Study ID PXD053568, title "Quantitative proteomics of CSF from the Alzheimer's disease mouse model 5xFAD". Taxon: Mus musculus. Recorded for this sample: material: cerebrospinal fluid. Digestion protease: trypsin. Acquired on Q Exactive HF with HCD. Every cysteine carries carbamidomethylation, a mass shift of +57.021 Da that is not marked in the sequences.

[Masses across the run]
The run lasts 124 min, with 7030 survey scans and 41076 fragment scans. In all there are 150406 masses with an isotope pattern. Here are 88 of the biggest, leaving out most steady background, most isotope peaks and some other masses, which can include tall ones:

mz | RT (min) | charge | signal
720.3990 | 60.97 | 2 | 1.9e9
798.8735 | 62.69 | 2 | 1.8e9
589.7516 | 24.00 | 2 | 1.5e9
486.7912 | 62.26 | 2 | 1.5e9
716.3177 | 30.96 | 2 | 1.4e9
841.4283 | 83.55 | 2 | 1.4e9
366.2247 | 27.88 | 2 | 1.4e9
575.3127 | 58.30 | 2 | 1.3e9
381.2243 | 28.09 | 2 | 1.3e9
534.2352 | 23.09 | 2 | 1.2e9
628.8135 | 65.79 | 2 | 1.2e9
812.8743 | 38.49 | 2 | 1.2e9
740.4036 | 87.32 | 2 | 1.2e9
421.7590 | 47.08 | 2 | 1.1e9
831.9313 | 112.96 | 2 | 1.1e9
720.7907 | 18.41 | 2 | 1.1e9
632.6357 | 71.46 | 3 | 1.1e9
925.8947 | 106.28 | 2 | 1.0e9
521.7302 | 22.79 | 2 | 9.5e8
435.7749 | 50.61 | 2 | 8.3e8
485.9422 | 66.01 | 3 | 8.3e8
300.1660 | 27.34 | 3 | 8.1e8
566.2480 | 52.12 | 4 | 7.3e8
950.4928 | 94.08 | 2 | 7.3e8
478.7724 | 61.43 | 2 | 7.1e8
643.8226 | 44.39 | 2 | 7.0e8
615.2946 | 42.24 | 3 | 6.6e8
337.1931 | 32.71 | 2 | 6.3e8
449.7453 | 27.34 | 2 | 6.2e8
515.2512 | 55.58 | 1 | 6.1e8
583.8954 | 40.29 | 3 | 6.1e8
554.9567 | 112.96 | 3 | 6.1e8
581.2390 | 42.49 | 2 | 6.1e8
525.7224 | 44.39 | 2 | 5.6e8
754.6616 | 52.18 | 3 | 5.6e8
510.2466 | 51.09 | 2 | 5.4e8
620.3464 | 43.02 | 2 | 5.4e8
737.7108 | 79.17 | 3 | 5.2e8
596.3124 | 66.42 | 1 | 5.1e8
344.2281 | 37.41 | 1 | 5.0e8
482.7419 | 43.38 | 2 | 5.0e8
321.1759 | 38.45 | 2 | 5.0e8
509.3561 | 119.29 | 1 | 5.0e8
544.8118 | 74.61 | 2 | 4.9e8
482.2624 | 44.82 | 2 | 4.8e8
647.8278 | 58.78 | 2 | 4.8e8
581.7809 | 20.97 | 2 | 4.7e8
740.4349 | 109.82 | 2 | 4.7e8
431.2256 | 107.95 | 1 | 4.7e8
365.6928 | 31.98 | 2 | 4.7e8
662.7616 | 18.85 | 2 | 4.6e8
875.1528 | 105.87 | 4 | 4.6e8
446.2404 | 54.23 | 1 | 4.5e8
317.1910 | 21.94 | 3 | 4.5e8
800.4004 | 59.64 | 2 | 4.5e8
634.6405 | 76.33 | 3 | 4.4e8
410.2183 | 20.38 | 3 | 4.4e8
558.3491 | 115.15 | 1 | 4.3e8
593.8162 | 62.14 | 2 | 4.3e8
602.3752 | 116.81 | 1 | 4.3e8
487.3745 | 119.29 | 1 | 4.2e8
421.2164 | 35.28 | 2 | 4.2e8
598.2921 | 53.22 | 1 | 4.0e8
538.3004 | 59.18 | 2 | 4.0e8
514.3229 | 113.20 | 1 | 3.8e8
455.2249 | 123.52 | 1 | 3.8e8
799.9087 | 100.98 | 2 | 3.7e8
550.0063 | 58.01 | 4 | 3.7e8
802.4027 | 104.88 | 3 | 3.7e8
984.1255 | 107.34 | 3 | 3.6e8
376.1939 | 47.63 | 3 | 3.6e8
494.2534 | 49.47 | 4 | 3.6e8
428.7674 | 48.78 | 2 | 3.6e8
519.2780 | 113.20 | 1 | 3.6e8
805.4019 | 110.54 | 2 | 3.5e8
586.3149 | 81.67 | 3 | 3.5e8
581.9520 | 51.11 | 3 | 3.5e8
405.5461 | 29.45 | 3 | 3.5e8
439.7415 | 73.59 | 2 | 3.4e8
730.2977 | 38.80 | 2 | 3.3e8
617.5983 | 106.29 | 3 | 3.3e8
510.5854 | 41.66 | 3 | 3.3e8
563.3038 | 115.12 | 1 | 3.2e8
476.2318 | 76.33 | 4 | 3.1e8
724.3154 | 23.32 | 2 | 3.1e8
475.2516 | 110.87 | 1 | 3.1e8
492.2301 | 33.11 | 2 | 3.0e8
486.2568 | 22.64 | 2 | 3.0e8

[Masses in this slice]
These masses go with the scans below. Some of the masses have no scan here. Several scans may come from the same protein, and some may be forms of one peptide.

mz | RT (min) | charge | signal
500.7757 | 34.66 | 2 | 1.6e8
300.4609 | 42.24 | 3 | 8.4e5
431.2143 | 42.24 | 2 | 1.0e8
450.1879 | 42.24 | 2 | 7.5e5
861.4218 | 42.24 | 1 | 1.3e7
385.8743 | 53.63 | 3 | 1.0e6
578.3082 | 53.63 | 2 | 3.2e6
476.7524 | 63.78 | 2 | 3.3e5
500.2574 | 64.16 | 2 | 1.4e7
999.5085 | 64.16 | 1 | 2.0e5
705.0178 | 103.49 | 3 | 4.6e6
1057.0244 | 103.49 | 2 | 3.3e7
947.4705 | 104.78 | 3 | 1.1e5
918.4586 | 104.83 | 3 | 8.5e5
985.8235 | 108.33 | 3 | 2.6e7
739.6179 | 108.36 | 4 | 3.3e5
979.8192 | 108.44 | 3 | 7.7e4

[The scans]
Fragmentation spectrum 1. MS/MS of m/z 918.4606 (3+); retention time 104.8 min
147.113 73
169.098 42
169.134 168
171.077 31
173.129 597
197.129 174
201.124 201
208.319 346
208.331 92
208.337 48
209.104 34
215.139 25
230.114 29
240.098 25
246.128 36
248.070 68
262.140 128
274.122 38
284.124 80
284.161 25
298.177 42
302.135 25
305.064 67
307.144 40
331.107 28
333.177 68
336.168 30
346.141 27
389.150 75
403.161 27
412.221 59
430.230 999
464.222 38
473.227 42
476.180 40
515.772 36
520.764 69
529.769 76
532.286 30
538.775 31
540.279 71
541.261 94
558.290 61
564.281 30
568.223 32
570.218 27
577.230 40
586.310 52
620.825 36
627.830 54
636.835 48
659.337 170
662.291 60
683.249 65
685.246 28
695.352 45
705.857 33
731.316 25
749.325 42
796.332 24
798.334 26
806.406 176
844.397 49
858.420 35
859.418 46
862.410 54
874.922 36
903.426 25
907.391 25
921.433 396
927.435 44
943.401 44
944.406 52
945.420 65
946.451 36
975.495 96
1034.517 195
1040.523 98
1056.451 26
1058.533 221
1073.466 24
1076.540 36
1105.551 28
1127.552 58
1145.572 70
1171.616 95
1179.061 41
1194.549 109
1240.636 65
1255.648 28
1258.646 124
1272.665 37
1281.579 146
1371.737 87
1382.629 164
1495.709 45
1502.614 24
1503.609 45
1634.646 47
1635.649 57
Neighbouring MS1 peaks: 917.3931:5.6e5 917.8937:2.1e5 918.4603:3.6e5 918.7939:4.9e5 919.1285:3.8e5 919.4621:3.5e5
Sequence: SIPVPTHYYSIITSCLDFTQPADK [very strong]
From: Autotaxin (Enpp2, Q9R1E6)
Marked peaks:
- y1, 147.113
- internal-PA, 169.098
- internal-PV-CO, 169.134
- a2, 173.129
- internal-PV, 197.129
- b2, 201.124
- internal-IT, 215.139
- internal-TQ, 230.114
- internal-CL-CO, 246.128
- internal-SC, 248.070
- y2, 262.140
- internal-CL, 274.122
- internal-PAD, 284.124
- b3, 298.177
- y3, 333.177
- internal-PTH, 336.168
- internal-CLD, 389.150
- y4-H2O, 412.221
- y4, 430.230
- internal-SCLD, 476.180
- b9-H2O^2+, 520.764
- b9^2+, 529.769
- internal-PVPTH, 532.286
- y5-H2O, 540.279
- y5-NH3, 541.261
- y5, 558.290
- b10-H2O^2+, 564.281
- b11-H2O^2+, 620.825
- y6, 659.337
- internal-PTHYY, 662.291
- internal-PVPTHY, 695.352
- internal-PTHYYS, 749.325
- y7, 806.406
- y8-H2O, 903.426
- y8, 921.433
- y9, 1034.517
- b9-H2O, 1040.523
- b9, 1058.533
- b10-H2O, 1127.552
- b10, 1145.572
- y20^2+, 1179.061
- y10, 1194.549
- b11-H2O, 1240.636
- b11, 1258.646
- y11, 1281.579
- b12, 1371.737
- y12, 1382.629
- y13, 1495.709

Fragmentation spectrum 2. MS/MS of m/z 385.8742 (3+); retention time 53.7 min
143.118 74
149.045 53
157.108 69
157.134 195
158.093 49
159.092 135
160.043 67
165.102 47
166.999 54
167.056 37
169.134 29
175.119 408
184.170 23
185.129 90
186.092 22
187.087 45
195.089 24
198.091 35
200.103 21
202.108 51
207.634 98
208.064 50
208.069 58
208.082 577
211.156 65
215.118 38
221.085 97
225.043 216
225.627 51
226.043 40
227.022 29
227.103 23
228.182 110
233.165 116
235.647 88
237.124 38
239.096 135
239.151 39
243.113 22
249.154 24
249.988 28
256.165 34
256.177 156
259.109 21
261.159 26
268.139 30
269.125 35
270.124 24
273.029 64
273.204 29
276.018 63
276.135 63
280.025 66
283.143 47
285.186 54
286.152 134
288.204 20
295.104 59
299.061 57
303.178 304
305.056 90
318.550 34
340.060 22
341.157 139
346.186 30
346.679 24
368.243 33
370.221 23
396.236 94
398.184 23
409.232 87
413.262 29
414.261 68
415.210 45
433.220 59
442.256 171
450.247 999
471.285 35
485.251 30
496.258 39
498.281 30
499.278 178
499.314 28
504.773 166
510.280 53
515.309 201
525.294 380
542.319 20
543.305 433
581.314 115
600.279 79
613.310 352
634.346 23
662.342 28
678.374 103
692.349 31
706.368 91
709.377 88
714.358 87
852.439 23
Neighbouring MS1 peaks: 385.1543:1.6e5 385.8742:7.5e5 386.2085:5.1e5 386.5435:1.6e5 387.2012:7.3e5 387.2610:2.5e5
Sequence: RVWTYFQR [very strong]
From: Autotaxin (Enpp2, Q9R1E6)
Marked peaks:
- y1-H2O, 157.108
- y1-NH3, 158.093
- imm(W), 159.092
- y1, 175.119
- y3^2+, 225.627
- a2, 228.182
- b2-NH3, 239.151
- b2, 256.177
- internal-FQ, 276.135
- y2-NH3, 286.152
- y2, 303.178
- a3, 414.261
- y3-NH3, 433.220
- b3, 442.256
- y3, 450.247
- a4, 515.309
- b4-H2O, 525.294
- b4, 543.305
- y4, 613.310
- a5, 678.374
- b5, 706.368
- y5, 714.358
Probably mixed in: ALFLQATPHR (3+), giving b2 185.129, y3 409.232, y4 510.280, y5 581.314, y6 709.377

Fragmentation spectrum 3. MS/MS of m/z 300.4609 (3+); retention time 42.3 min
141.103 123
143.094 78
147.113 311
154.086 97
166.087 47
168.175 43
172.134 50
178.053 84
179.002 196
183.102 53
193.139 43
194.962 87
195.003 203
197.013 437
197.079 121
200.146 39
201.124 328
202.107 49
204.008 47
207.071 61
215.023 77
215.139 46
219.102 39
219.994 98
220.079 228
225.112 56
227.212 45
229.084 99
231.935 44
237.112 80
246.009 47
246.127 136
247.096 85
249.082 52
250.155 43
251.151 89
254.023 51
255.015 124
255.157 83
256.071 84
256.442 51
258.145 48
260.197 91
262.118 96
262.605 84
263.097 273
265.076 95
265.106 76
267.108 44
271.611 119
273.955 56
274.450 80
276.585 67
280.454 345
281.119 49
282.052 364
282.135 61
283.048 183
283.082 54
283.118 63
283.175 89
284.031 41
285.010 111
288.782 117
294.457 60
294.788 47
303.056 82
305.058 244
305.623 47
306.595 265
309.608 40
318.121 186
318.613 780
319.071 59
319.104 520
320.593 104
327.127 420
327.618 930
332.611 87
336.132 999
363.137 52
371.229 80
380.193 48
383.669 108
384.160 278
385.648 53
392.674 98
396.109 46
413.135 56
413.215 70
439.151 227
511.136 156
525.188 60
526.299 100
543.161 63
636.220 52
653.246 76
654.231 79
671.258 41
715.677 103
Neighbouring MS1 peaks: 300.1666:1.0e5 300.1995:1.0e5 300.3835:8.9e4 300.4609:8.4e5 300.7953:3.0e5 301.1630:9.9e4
Sequence: DIEDEIK with a calcium ion in place of two protons (+37.947 Da); the site is not settled [strong]
From: Autotaxin (Enpp2, Q9R1E6)
Marked peaks:
- y1, 147.113
- a2, 201.124
- y2, 260.197
- y6^3+, 262.118
- y4-H2O^2+, 262.605
- y4-NH3^2+, 263.097
- y4^2+, 271.611
- precursor-H2O^3+, 294.457
- precursor-NH3^3+, 294.788
- y5-H2O^2+, 327.127
- y5-NH3^2+, 327.618
- y5^2+, 336.132
- y3-H2O, 371.229
- y6-H2O^2+, 383.669
- y6-NH3^2+, 384.160
- y6^2+, 392.674
- internal-IED(+37.95), 396.109
- b4, 511.136
- y4-NH3, 525.188
- y5-H2O, 653.246
- y5-NH3, 654.231
- y5, 671.258

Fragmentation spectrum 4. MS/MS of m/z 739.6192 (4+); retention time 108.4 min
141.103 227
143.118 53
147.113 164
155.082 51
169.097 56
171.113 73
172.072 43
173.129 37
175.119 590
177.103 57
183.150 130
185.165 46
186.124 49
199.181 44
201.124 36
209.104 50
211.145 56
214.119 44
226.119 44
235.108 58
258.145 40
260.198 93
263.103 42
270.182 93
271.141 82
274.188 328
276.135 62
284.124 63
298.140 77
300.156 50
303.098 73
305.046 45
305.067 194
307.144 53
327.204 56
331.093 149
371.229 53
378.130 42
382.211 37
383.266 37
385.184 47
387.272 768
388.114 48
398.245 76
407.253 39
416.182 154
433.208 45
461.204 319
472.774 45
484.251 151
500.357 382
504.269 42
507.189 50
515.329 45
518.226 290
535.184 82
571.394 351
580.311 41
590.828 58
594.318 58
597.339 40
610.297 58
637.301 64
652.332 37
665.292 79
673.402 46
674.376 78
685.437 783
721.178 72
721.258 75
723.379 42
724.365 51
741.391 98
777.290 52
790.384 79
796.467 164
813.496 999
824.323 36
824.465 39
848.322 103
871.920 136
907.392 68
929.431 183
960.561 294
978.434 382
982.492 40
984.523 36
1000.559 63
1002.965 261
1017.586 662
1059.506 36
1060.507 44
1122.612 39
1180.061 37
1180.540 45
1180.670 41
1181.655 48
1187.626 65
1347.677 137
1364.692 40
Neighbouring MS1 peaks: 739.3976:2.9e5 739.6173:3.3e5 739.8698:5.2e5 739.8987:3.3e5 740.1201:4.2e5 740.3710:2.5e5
Sequence: NGVNVISGPIFDYNYN(+0.98)GLRDIEDEIK [moderate]; else NGVNVISGPIFDYN(+0.98)YNGLRDIEDEIK [very weak]
From: Autotaxin (Enpp2, Q9R1E6)
Marked peaks (best match):
- y1, 147.113
- b2, 172.072
- y2, 260.198
- b3, 271.141
- y3-H2O, 371.229
- b4, 385.184
- b5, 484.251
- y4, 504.269
- b6-NH3, 580.311
- y10^2+, 594.318
- b6, 597.339
- b8-H2O, 723.379
- b8-NH3, 724.365
- b8, 741.391
- y13^2+, 790.384
- y14^2+, 871.920
- y15^2+, 929.431
- y16^2+, 1002.965
- y17^2+, 1059.506
- y20^2+, 1180.061
- y10, 1187.626

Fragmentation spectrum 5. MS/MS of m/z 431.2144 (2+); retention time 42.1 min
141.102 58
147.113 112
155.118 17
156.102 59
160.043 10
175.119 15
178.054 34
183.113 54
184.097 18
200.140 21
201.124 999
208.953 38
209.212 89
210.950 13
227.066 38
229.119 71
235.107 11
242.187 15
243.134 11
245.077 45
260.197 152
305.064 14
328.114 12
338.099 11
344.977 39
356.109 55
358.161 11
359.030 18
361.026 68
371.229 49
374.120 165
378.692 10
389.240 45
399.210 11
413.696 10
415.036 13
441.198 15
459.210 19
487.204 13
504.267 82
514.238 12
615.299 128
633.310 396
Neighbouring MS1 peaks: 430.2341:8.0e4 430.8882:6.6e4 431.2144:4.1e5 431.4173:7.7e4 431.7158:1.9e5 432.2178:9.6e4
Compared with scan 3, the neutral mass is about 37.95 Da lighter. The peaks in common include scan 3's y1 and y2. Moved by the same mass: that scan's y5 to 633.310.
Sequence: DIEDEIK [very strong]
From: Autotaxin (Enpp2, Q9R1E6)
Marked peaks:
- y1, 147.113
- a2, 201.124
- internal-ED-H2O, 227.066
- b2, 229.119
- y2-H2O, 242.187
- internal-IE, 243.134
- internal-ED, 245.077
- y2, 260.197
- internal-EDE-H2O, 356.109
- b3, 358.161
- y3-H2O, 371.229
- internal-EDE, 374.120
- y3, 389.240
- internal-IEDE, 487.204
- y4, 504.267
- y5-H2O, 615.299
- y5, 633.310

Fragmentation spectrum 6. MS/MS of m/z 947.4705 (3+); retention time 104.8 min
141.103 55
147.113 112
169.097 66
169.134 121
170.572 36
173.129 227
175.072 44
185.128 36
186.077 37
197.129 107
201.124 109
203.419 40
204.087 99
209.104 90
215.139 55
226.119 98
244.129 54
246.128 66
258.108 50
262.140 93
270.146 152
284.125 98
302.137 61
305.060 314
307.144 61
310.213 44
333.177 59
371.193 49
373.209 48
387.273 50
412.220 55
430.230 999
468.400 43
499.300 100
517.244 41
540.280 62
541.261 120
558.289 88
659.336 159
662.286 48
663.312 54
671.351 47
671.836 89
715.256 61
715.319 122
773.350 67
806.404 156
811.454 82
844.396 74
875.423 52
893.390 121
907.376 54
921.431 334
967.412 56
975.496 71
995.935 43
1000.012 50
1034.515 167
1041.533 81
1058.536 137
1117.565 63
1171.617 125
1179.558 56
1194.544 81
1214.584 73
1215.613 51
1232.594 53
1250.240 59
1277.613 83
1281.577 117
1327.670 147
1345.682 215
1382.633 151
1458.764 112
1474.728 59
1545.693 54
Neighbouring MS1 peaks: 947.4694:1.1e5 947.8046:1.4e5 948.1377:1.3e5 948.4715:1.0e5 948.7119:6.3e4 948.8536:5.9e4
Relative to scan 1, the neutral mass is about 87.03 Da heavier. The peaks in common include that scan's y5, y6, y7, y8, y9, y10, y11 and y12. Moved by the same mass: that scan's b10 to 1232.594 (b11 here), b11 to 1345.682 (b12 here), b12 to 1458.764 (b13 here).
Sequence: SSIPVPTHYYSIITSCLDFTQPADK [very strong]
From: Autotaxin (Enpp2, Q9R1E6)
Marked peaks:
- internal-PA-CO, 141.103
- y1, 147.113
- internal-PA, 169.097
- internal-PV-CO, 169.134
- internal-SI-CO, 173.129
- b2, 175.072
- internal-PV, 197.129
- internal-SI, 201.124
- internal-IT, 215.139
- internal-QP, 226.119
- y2-H2O, 244.129
- y2, 262.140
- b3-H2O, 270.146
- internal-PAD, 284.125
- internal-IPV, 310.213
- y3, 333.177
- y4-H2O, 412.220
- y4, 430.230
- y5-H2O, 540.280
- y5-NH3, 541.261
- y5, 558.289
- y6, 659.336
- y7, 806.404
- y8, 921.431
- y9, 1034.515
- y10, 1194.544
- b11-H2O, 1214.584
- b11, 1232.594
- y11, 1281.577
- b12-H2O, 1327.670
- b12, 1345.682
- y12, 1382.633
- b13, 1458.764

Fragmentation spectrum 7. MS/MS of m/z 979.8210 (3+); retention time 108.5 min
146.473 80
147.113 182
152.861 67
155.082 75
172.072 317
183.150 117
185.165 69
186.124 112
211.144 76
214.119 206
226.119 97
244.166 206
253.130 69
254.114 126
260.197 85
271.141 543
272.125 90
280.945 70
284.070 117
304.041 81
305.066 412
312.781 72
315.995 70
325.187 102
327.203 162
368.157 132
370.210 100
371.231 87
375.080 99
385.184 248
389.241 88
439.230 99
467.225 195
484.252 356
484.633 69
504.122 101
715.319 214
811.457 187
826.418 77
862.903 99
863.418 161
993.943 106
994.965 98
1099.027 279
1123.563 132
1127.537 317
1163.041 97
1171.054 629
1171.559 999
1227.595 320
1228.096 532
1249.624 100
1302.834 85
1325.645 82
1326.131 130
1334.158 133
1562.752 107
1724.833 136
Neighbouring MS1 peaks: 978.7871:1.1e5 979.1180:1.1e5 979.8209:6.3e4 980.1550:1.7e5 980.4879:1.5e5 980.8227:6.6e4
Sequence: NGVNVISGPIFDYN(-17.03)YNGLRDIEDEIK [very weak]; else NGVNVISGPIFDYNYN(-17.03)GLRDIEDEIK [very weak]
From: Autotaxin (Enpp2, Q9R1E6), if the peptide is right
Marked peaks (best match):
- y1, 147.113
- internal-GP, 155.082
- b2, 172.072
- internal-PI-CO, 183.150
- internal-VN-CO, 186.124
- internal-PI, 211.144
- internal-VN, 214.119
- b3-H2O, 253.130
- b3-NH3, 254.114
- y2, 260.197
- b3, 271.141
- internal-NVI, 327.203
- b4-NH3, 368.157
- internal-GVNV, 370.210
- y3-H2O, 371.231
- b4, 385.184
- y3, 389.241
- b5-NH3, 467.225
- b5, 484.252
- y14^2+, 862.903
- y18^2+, 1099.027
- y19^2+, 1127.537
- y20^2+, 1171.054
- y20^2+ M+1, 1171.559
- y21^2+, 1227.595
- y21^2+ M+1, 1228.096
- y23-NH3^2+, 1325.645
- y23^2+, 1334.158

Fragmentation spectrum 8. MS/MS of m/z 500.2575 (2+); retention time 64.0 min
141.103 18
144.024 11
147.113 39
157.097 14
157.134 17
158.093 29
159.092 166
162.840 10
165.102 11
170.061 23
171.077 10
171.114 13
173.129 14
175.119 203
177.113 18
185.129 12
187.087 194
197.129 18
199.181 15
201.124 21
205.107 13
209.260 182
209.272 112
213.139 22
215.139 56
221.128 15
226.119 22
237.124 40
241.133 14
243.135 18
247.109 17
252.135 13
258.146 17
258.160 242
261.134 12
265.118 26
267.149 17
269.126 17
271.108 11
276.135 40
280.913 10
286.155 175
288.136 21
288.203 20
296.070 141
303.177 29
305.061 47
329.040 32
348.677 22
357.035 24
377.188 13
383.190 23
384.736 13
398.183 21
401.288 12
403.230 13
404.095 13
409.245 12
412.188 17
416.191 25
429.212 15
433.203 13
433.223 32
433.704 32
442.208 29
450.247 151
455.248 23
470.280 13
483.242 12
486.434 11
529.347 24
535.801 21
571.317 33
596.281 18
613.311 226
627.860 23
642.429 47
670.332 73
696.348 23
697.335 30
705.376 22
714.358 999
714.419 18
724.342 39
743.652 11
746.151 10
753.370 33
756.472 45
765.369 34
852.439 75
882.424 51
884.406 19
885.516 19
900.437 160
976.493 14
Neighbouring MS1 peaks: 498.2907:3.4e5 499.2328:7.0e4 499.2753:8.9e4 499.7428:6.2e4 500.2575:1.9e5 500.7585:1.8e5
Relative to scan 2, this peptide measures about 156.10 Da lighter. The peaks in common include that scan's y1, y2, y3, y4 and y5. Shifted by that mass: that scan's b3 to 286.155 (b2 here).
Sequence: VWTYFQR [very strong]
From: Autotaxin (Enpp2, Q9R1E6)
Marked peaks:
- y1-NH3, 158.093
- imm(W), 159.092
- y1, 175.119
- internal-TY-CO, 237.124
- internal-TY-H2O, 247.109
- a2, 258.160
- internal-TY, 265.118
- internal-FQ, 276.135
- b2, 286.155
- internal-WT, 288.136
- y2, 303.177
- y5-H2O^2+, 348.677
- internal-TYF, 412.188
- y3-NH3, 433.223
- y6-NH3^2+, 442.208
- y3, 450.247
- y4-NH3, 596.281
- y4, 613.311
- y5-H2O, 696.348
- b5, 697.335
- y5, 714.358
- y6-H2O, 882.424
- y6, 900.437

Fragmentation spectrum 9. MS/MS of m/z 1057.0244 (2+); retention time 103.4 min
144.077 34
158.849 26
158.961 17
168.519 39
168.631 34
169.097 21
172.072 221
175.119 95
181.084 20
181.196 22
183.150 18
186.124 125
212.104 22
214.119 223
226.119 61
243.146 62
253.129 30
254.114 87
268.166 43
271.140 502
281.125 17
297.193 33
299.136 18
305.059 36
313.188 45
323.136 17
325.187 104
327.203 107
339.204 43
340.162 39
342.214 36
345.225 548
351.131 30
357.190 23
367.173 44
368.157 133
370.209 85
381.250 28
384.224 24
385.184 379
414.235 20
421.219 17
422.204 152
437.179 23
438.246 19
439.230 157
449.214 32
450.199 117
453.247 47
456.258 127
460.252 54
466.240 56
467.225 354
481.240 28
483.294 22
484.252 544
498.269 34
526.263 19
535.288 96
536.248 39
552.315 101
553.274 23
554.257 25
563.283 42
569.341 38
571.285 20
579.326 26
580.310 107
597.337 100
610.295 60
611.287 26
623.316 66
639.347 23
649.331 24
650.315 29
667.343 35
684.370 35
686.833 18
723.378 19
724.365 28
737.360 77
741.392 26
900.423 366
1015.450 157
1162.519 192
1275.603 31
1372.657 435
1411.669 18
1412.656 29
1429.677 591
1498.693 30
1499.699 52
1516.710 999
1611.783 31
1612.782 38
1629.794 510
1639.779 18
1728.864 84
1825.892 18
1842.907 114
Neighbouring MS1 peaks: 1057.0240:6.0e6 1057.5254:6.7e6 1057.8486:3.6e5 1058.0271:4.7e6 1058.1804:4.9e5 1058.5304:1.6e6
Sequence: NGVNVISGPIFDYNYN(+0.98)GLR [very strong]
From: Autotaxin (Enpp2, Q9R1E6)
Marked peaks:
- a2, 144.077
- b2, 172.072
- y1, 175.119
- internal-VN-CO, 186.124
- internal-VN, 214.119
- a3, 243.146
- b3-H2O, 253.129
- b3-NH3, 254.114
- internal-GPI, 268.166
- b3, 271.140
- internal-VNV, 313.188
- internal-NVI, 327.203
- y3, 345.225
- a4, 357.190
- b4-H2O, 367.173
- b4-NH3, 368.157
- internal-GVNV, 370.209
- b4, 385.184
- internal-NVIS, 414.235
- a5, 456.258
- y4, 460.252
- b5-H2O, 466.240
- b5-NH3, 467.225
- b5, 484.252
- a6, 569.341
- b6-H2O, 579.326
- b6-NH3, 580.310
- b6, 597.337
- y5, 623.316
- b7-NH3, 667.343
- b7, 684.370
- y11^2+, 686.833
- b8-H2O, 723.378
- b8-NH3, 724.365
- y6, 737.360
- b8, 741.392
- y7, 900.423
- y8, 1015.450
- y9, 1162.519
- y10, 1275.603
- y11, 1372.657
- y12-H2O, 1411.669
- y12-NH3, 1412.656
- y12, 1429.677
- y13-H2O, 1498.693
- y13-H2O M+1, 1499.699
- y13, 1516.710
- y14-H2O, 1611.783
- y14-NH3, 1612.782
- y14, 1629.794
- y15, 1728.864
- y16-NH3, 1825.892
- y16, 1842.907

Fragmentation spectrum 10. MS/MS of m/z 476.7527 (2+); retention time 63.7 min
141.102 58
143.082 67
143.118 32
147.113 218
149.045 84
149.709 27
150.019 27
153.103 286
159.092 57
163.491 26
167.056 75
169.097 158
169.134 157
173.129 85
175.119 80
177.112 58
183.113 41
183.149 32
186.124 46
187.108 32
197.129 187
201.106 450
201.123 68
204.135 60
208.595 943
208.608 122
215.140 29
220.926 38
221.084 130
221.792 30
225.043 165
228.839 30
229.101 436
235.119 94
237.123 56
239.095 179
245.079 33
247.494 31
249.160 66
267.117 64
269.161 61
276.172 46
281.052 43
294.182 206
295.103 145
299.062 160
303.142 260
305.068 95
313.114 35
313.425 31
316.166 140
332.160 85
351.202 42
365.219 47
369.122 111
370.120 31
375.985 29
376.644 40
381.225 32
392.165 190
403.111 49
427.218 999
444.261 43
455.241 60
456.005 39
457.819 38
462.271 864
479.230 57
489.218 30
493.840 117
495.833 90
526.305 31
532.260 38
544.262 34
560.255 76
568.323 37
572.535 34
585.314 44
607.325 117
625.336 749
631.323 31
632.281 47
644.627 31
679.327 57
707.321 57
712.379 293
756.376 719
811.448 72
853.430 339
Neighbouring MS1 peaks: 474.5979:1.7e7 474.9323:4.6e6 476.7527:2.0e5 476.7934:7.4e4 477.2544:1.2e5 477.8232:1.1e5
Sequence: VPMYPAFK [very strong]
From: Autotaxin (Enpp2, Q9R1E6)
Marked peaks:
- y1, 147.113
- a2, 169.134
- b2, 197.129
- y2-H2O, 276.172
- y2, 294.182
- internal-PAF, 316.166
- internal-YPA, 332.160
- y3, 365.219
- internal-PMY, 392.165
- y7^2+, 427.218
- y4-H2O, 444.261
- y4, 462.271
- internal-YPAF, 479.230
- internal-PMYP, 489.218
- internal-PMYPA, 560.255
- y5, 625.336
- internal-PMYPAF, 707.321
- y6, 756.376
- y7, 853.430

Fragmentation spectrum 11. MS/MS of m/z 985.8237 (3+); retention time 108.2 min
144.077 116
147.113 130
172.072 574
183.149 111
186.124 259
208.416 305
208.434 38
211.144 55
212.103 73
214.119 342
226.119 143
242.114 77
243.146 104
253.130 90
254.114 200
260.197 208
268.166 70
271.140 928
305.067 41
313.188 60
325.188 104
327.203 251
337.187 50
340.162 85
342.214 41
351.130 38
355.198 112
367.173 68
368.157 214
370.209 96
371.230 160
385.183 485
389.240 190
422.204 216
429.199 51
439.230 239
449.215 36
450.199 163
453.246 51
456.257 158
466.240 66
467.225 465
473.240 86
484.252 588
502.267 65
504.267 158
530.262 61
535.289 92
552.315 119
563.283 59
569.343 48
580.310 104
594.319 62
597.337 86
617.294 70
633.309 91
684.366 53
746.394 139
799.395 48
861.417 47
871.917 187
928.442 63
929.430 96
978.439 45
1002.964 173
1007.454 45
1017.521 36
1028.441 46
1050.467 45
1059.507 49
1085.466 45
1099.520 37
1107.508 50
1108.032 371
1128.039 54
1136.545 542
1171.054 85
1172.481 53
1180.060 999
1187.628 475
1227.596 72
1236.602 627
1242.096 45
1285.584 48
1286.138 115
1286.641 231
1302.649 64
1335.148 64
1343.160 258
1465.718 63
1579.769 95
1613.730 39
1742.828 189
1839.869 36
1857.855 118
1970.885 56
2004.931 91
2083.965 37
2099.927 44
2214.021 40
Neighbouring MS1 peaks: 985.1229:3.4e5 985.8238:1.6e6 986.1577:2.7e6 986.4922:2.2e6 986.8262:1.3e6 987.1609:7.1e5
Relative to scan 9, the neutral mass is about 842.42 Da heavier. The peaks in common include scan 9's b2, b3, b4, b5, b6 and b7. Moved by the same mass: scan 9's y1 to 1017.521 (y8 here), y3 to 1187.628 (y10 here), y4 to 1302.649 (y11 here), y5 to 1465.718 (y12 here), y6 to 1579.769 (y13 here).
Sequence: NGVNVISGPIFDYNYN(+0.98)GLRDIEDEIK [very strong]
From: Autotaxin (Enpp2, Q9R1E6)
Marked peaks:
- a2, 144.077
- y1, 147.113
- b2, 172.072
- internal-PI-CO, 183.149
- internal-VN-CO, 186.124
- internal-PI, 211.144
- internal-VN, 214.119
- internal-SGP, 242.114
- a3, 243.146
- b3-H2O, 253.130
- b3-NH3, 254.114
- y2, 260.197
- internal-GPI, 268.166
- b3, 271.140
- internal-VNV, 313.188
- internal-NVI, 327.203
- internal-ISGP, 355.198
- b4-H2O, 367.173
- b4-NH3, 368.157
- internal-GVNV, 370.209
- y3-H2O, 371.230
- b4, 385.183
- y3, 389.240
- a5, 456.257
- b5-H2O, 466.240
- b5-NH3, 467.225
- internal-PIFD, 473.240
- b5, 484.252
- y4, 504.267
- a6, 569.343
- b6-NH3, 580.310
- y10^2+, 594.319
- b6, 597.337
- y5, 633.309
- b7, 684.366
- y6, 746.394
- y7, 861.417
- y14^2+, 871.917
- y15^2+, 929.430
- y16^2+, 1002.964
- y8, 1017.521
- y17^2+, 1059.507
- y18-NH3^2+, 1099.520
- y18^2+, 1108.032
- y19-NH3^2+, 1128.039
- y19^2+, 1136.545
- y20-H2O^2+, 1171.054
- y20^2+, 1180.060
- y10, 1187.628
- y21-H2O^2+, 1227.596
- y21^2+, 1236.602
- y22^2+, 1286.138
- y22^2+ M+1, 1286.641
- y11, 1302.649
- y23^2+, 1343.160
- y12, 1465.718
- y13, 1579.769
- y14, 1742.828
- y15, 1857.855
- y16, 2004.931

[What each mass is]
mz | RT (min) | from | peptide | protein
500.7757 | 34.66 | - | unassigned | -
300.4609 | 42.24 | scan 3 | DIEDEIK plus a calcium ion in place of two protons (+37.947 Da), site not determined | Enpp2
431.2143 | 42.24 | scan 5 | DIEDEIK | Enpp2
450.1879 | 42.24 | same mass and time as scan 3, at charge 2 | DIEDEIK + a calcium ion in place of two protons (+37.947 Da) (site open) | Enpp2
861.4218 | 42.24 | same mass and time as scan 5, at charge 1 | DIEDEIK | Enpp2
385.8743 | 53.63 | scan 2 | RVWTYFQR | Enpp2
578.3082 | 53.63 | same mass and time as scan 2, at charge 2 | RVWTYFQR | Enpp2
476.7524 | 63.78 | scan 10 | VPMYPAFK | Enpp2
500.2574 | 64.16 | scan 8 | VWTYFQR | Enpp2
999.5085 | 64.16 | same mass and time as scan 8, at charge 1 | VWTYFQR | Enpp2
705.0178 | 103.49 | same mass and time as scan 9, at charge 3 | NGVNVISGPIFDYNYN(+0.98)GLR | Enpp2
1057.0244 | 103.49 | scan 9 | NGVNVISGPIFDYNYN(+0.98)GLR | Enpp2
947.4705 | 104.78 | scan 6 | SSIPVPTHYYSIITSCLDFTQPADK | Enpp2
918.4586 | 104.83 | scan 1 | SIPVPTHYYSIITSCLDFTQPADK | Enpp2
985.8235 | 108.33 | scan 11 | NGVNVISGPIFDYNYN(+0.98)GLRDIEDEIK | Enpp2
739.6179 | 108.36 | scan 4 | NGVNVISGPIFDYNYN(+0.98)GLRDIEDEIK (site uncertain) | Enpp2
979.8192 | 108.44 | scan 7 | NGVNVISGPIFDYN(-17.03)YNGLRDIEDEIK (only a guess) | Enpp2, if the peptide is right

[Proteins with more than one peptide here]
- Scans 1, 2, 3, 4, 5, 6, 8, 9, 10 and 11: 8 peptides of Autotaxin (Enpp2, Q9R1E6). These scans cover residues 702-717, 728-753 and 759-783 of its 862 residues. Scan 7 may belong here too.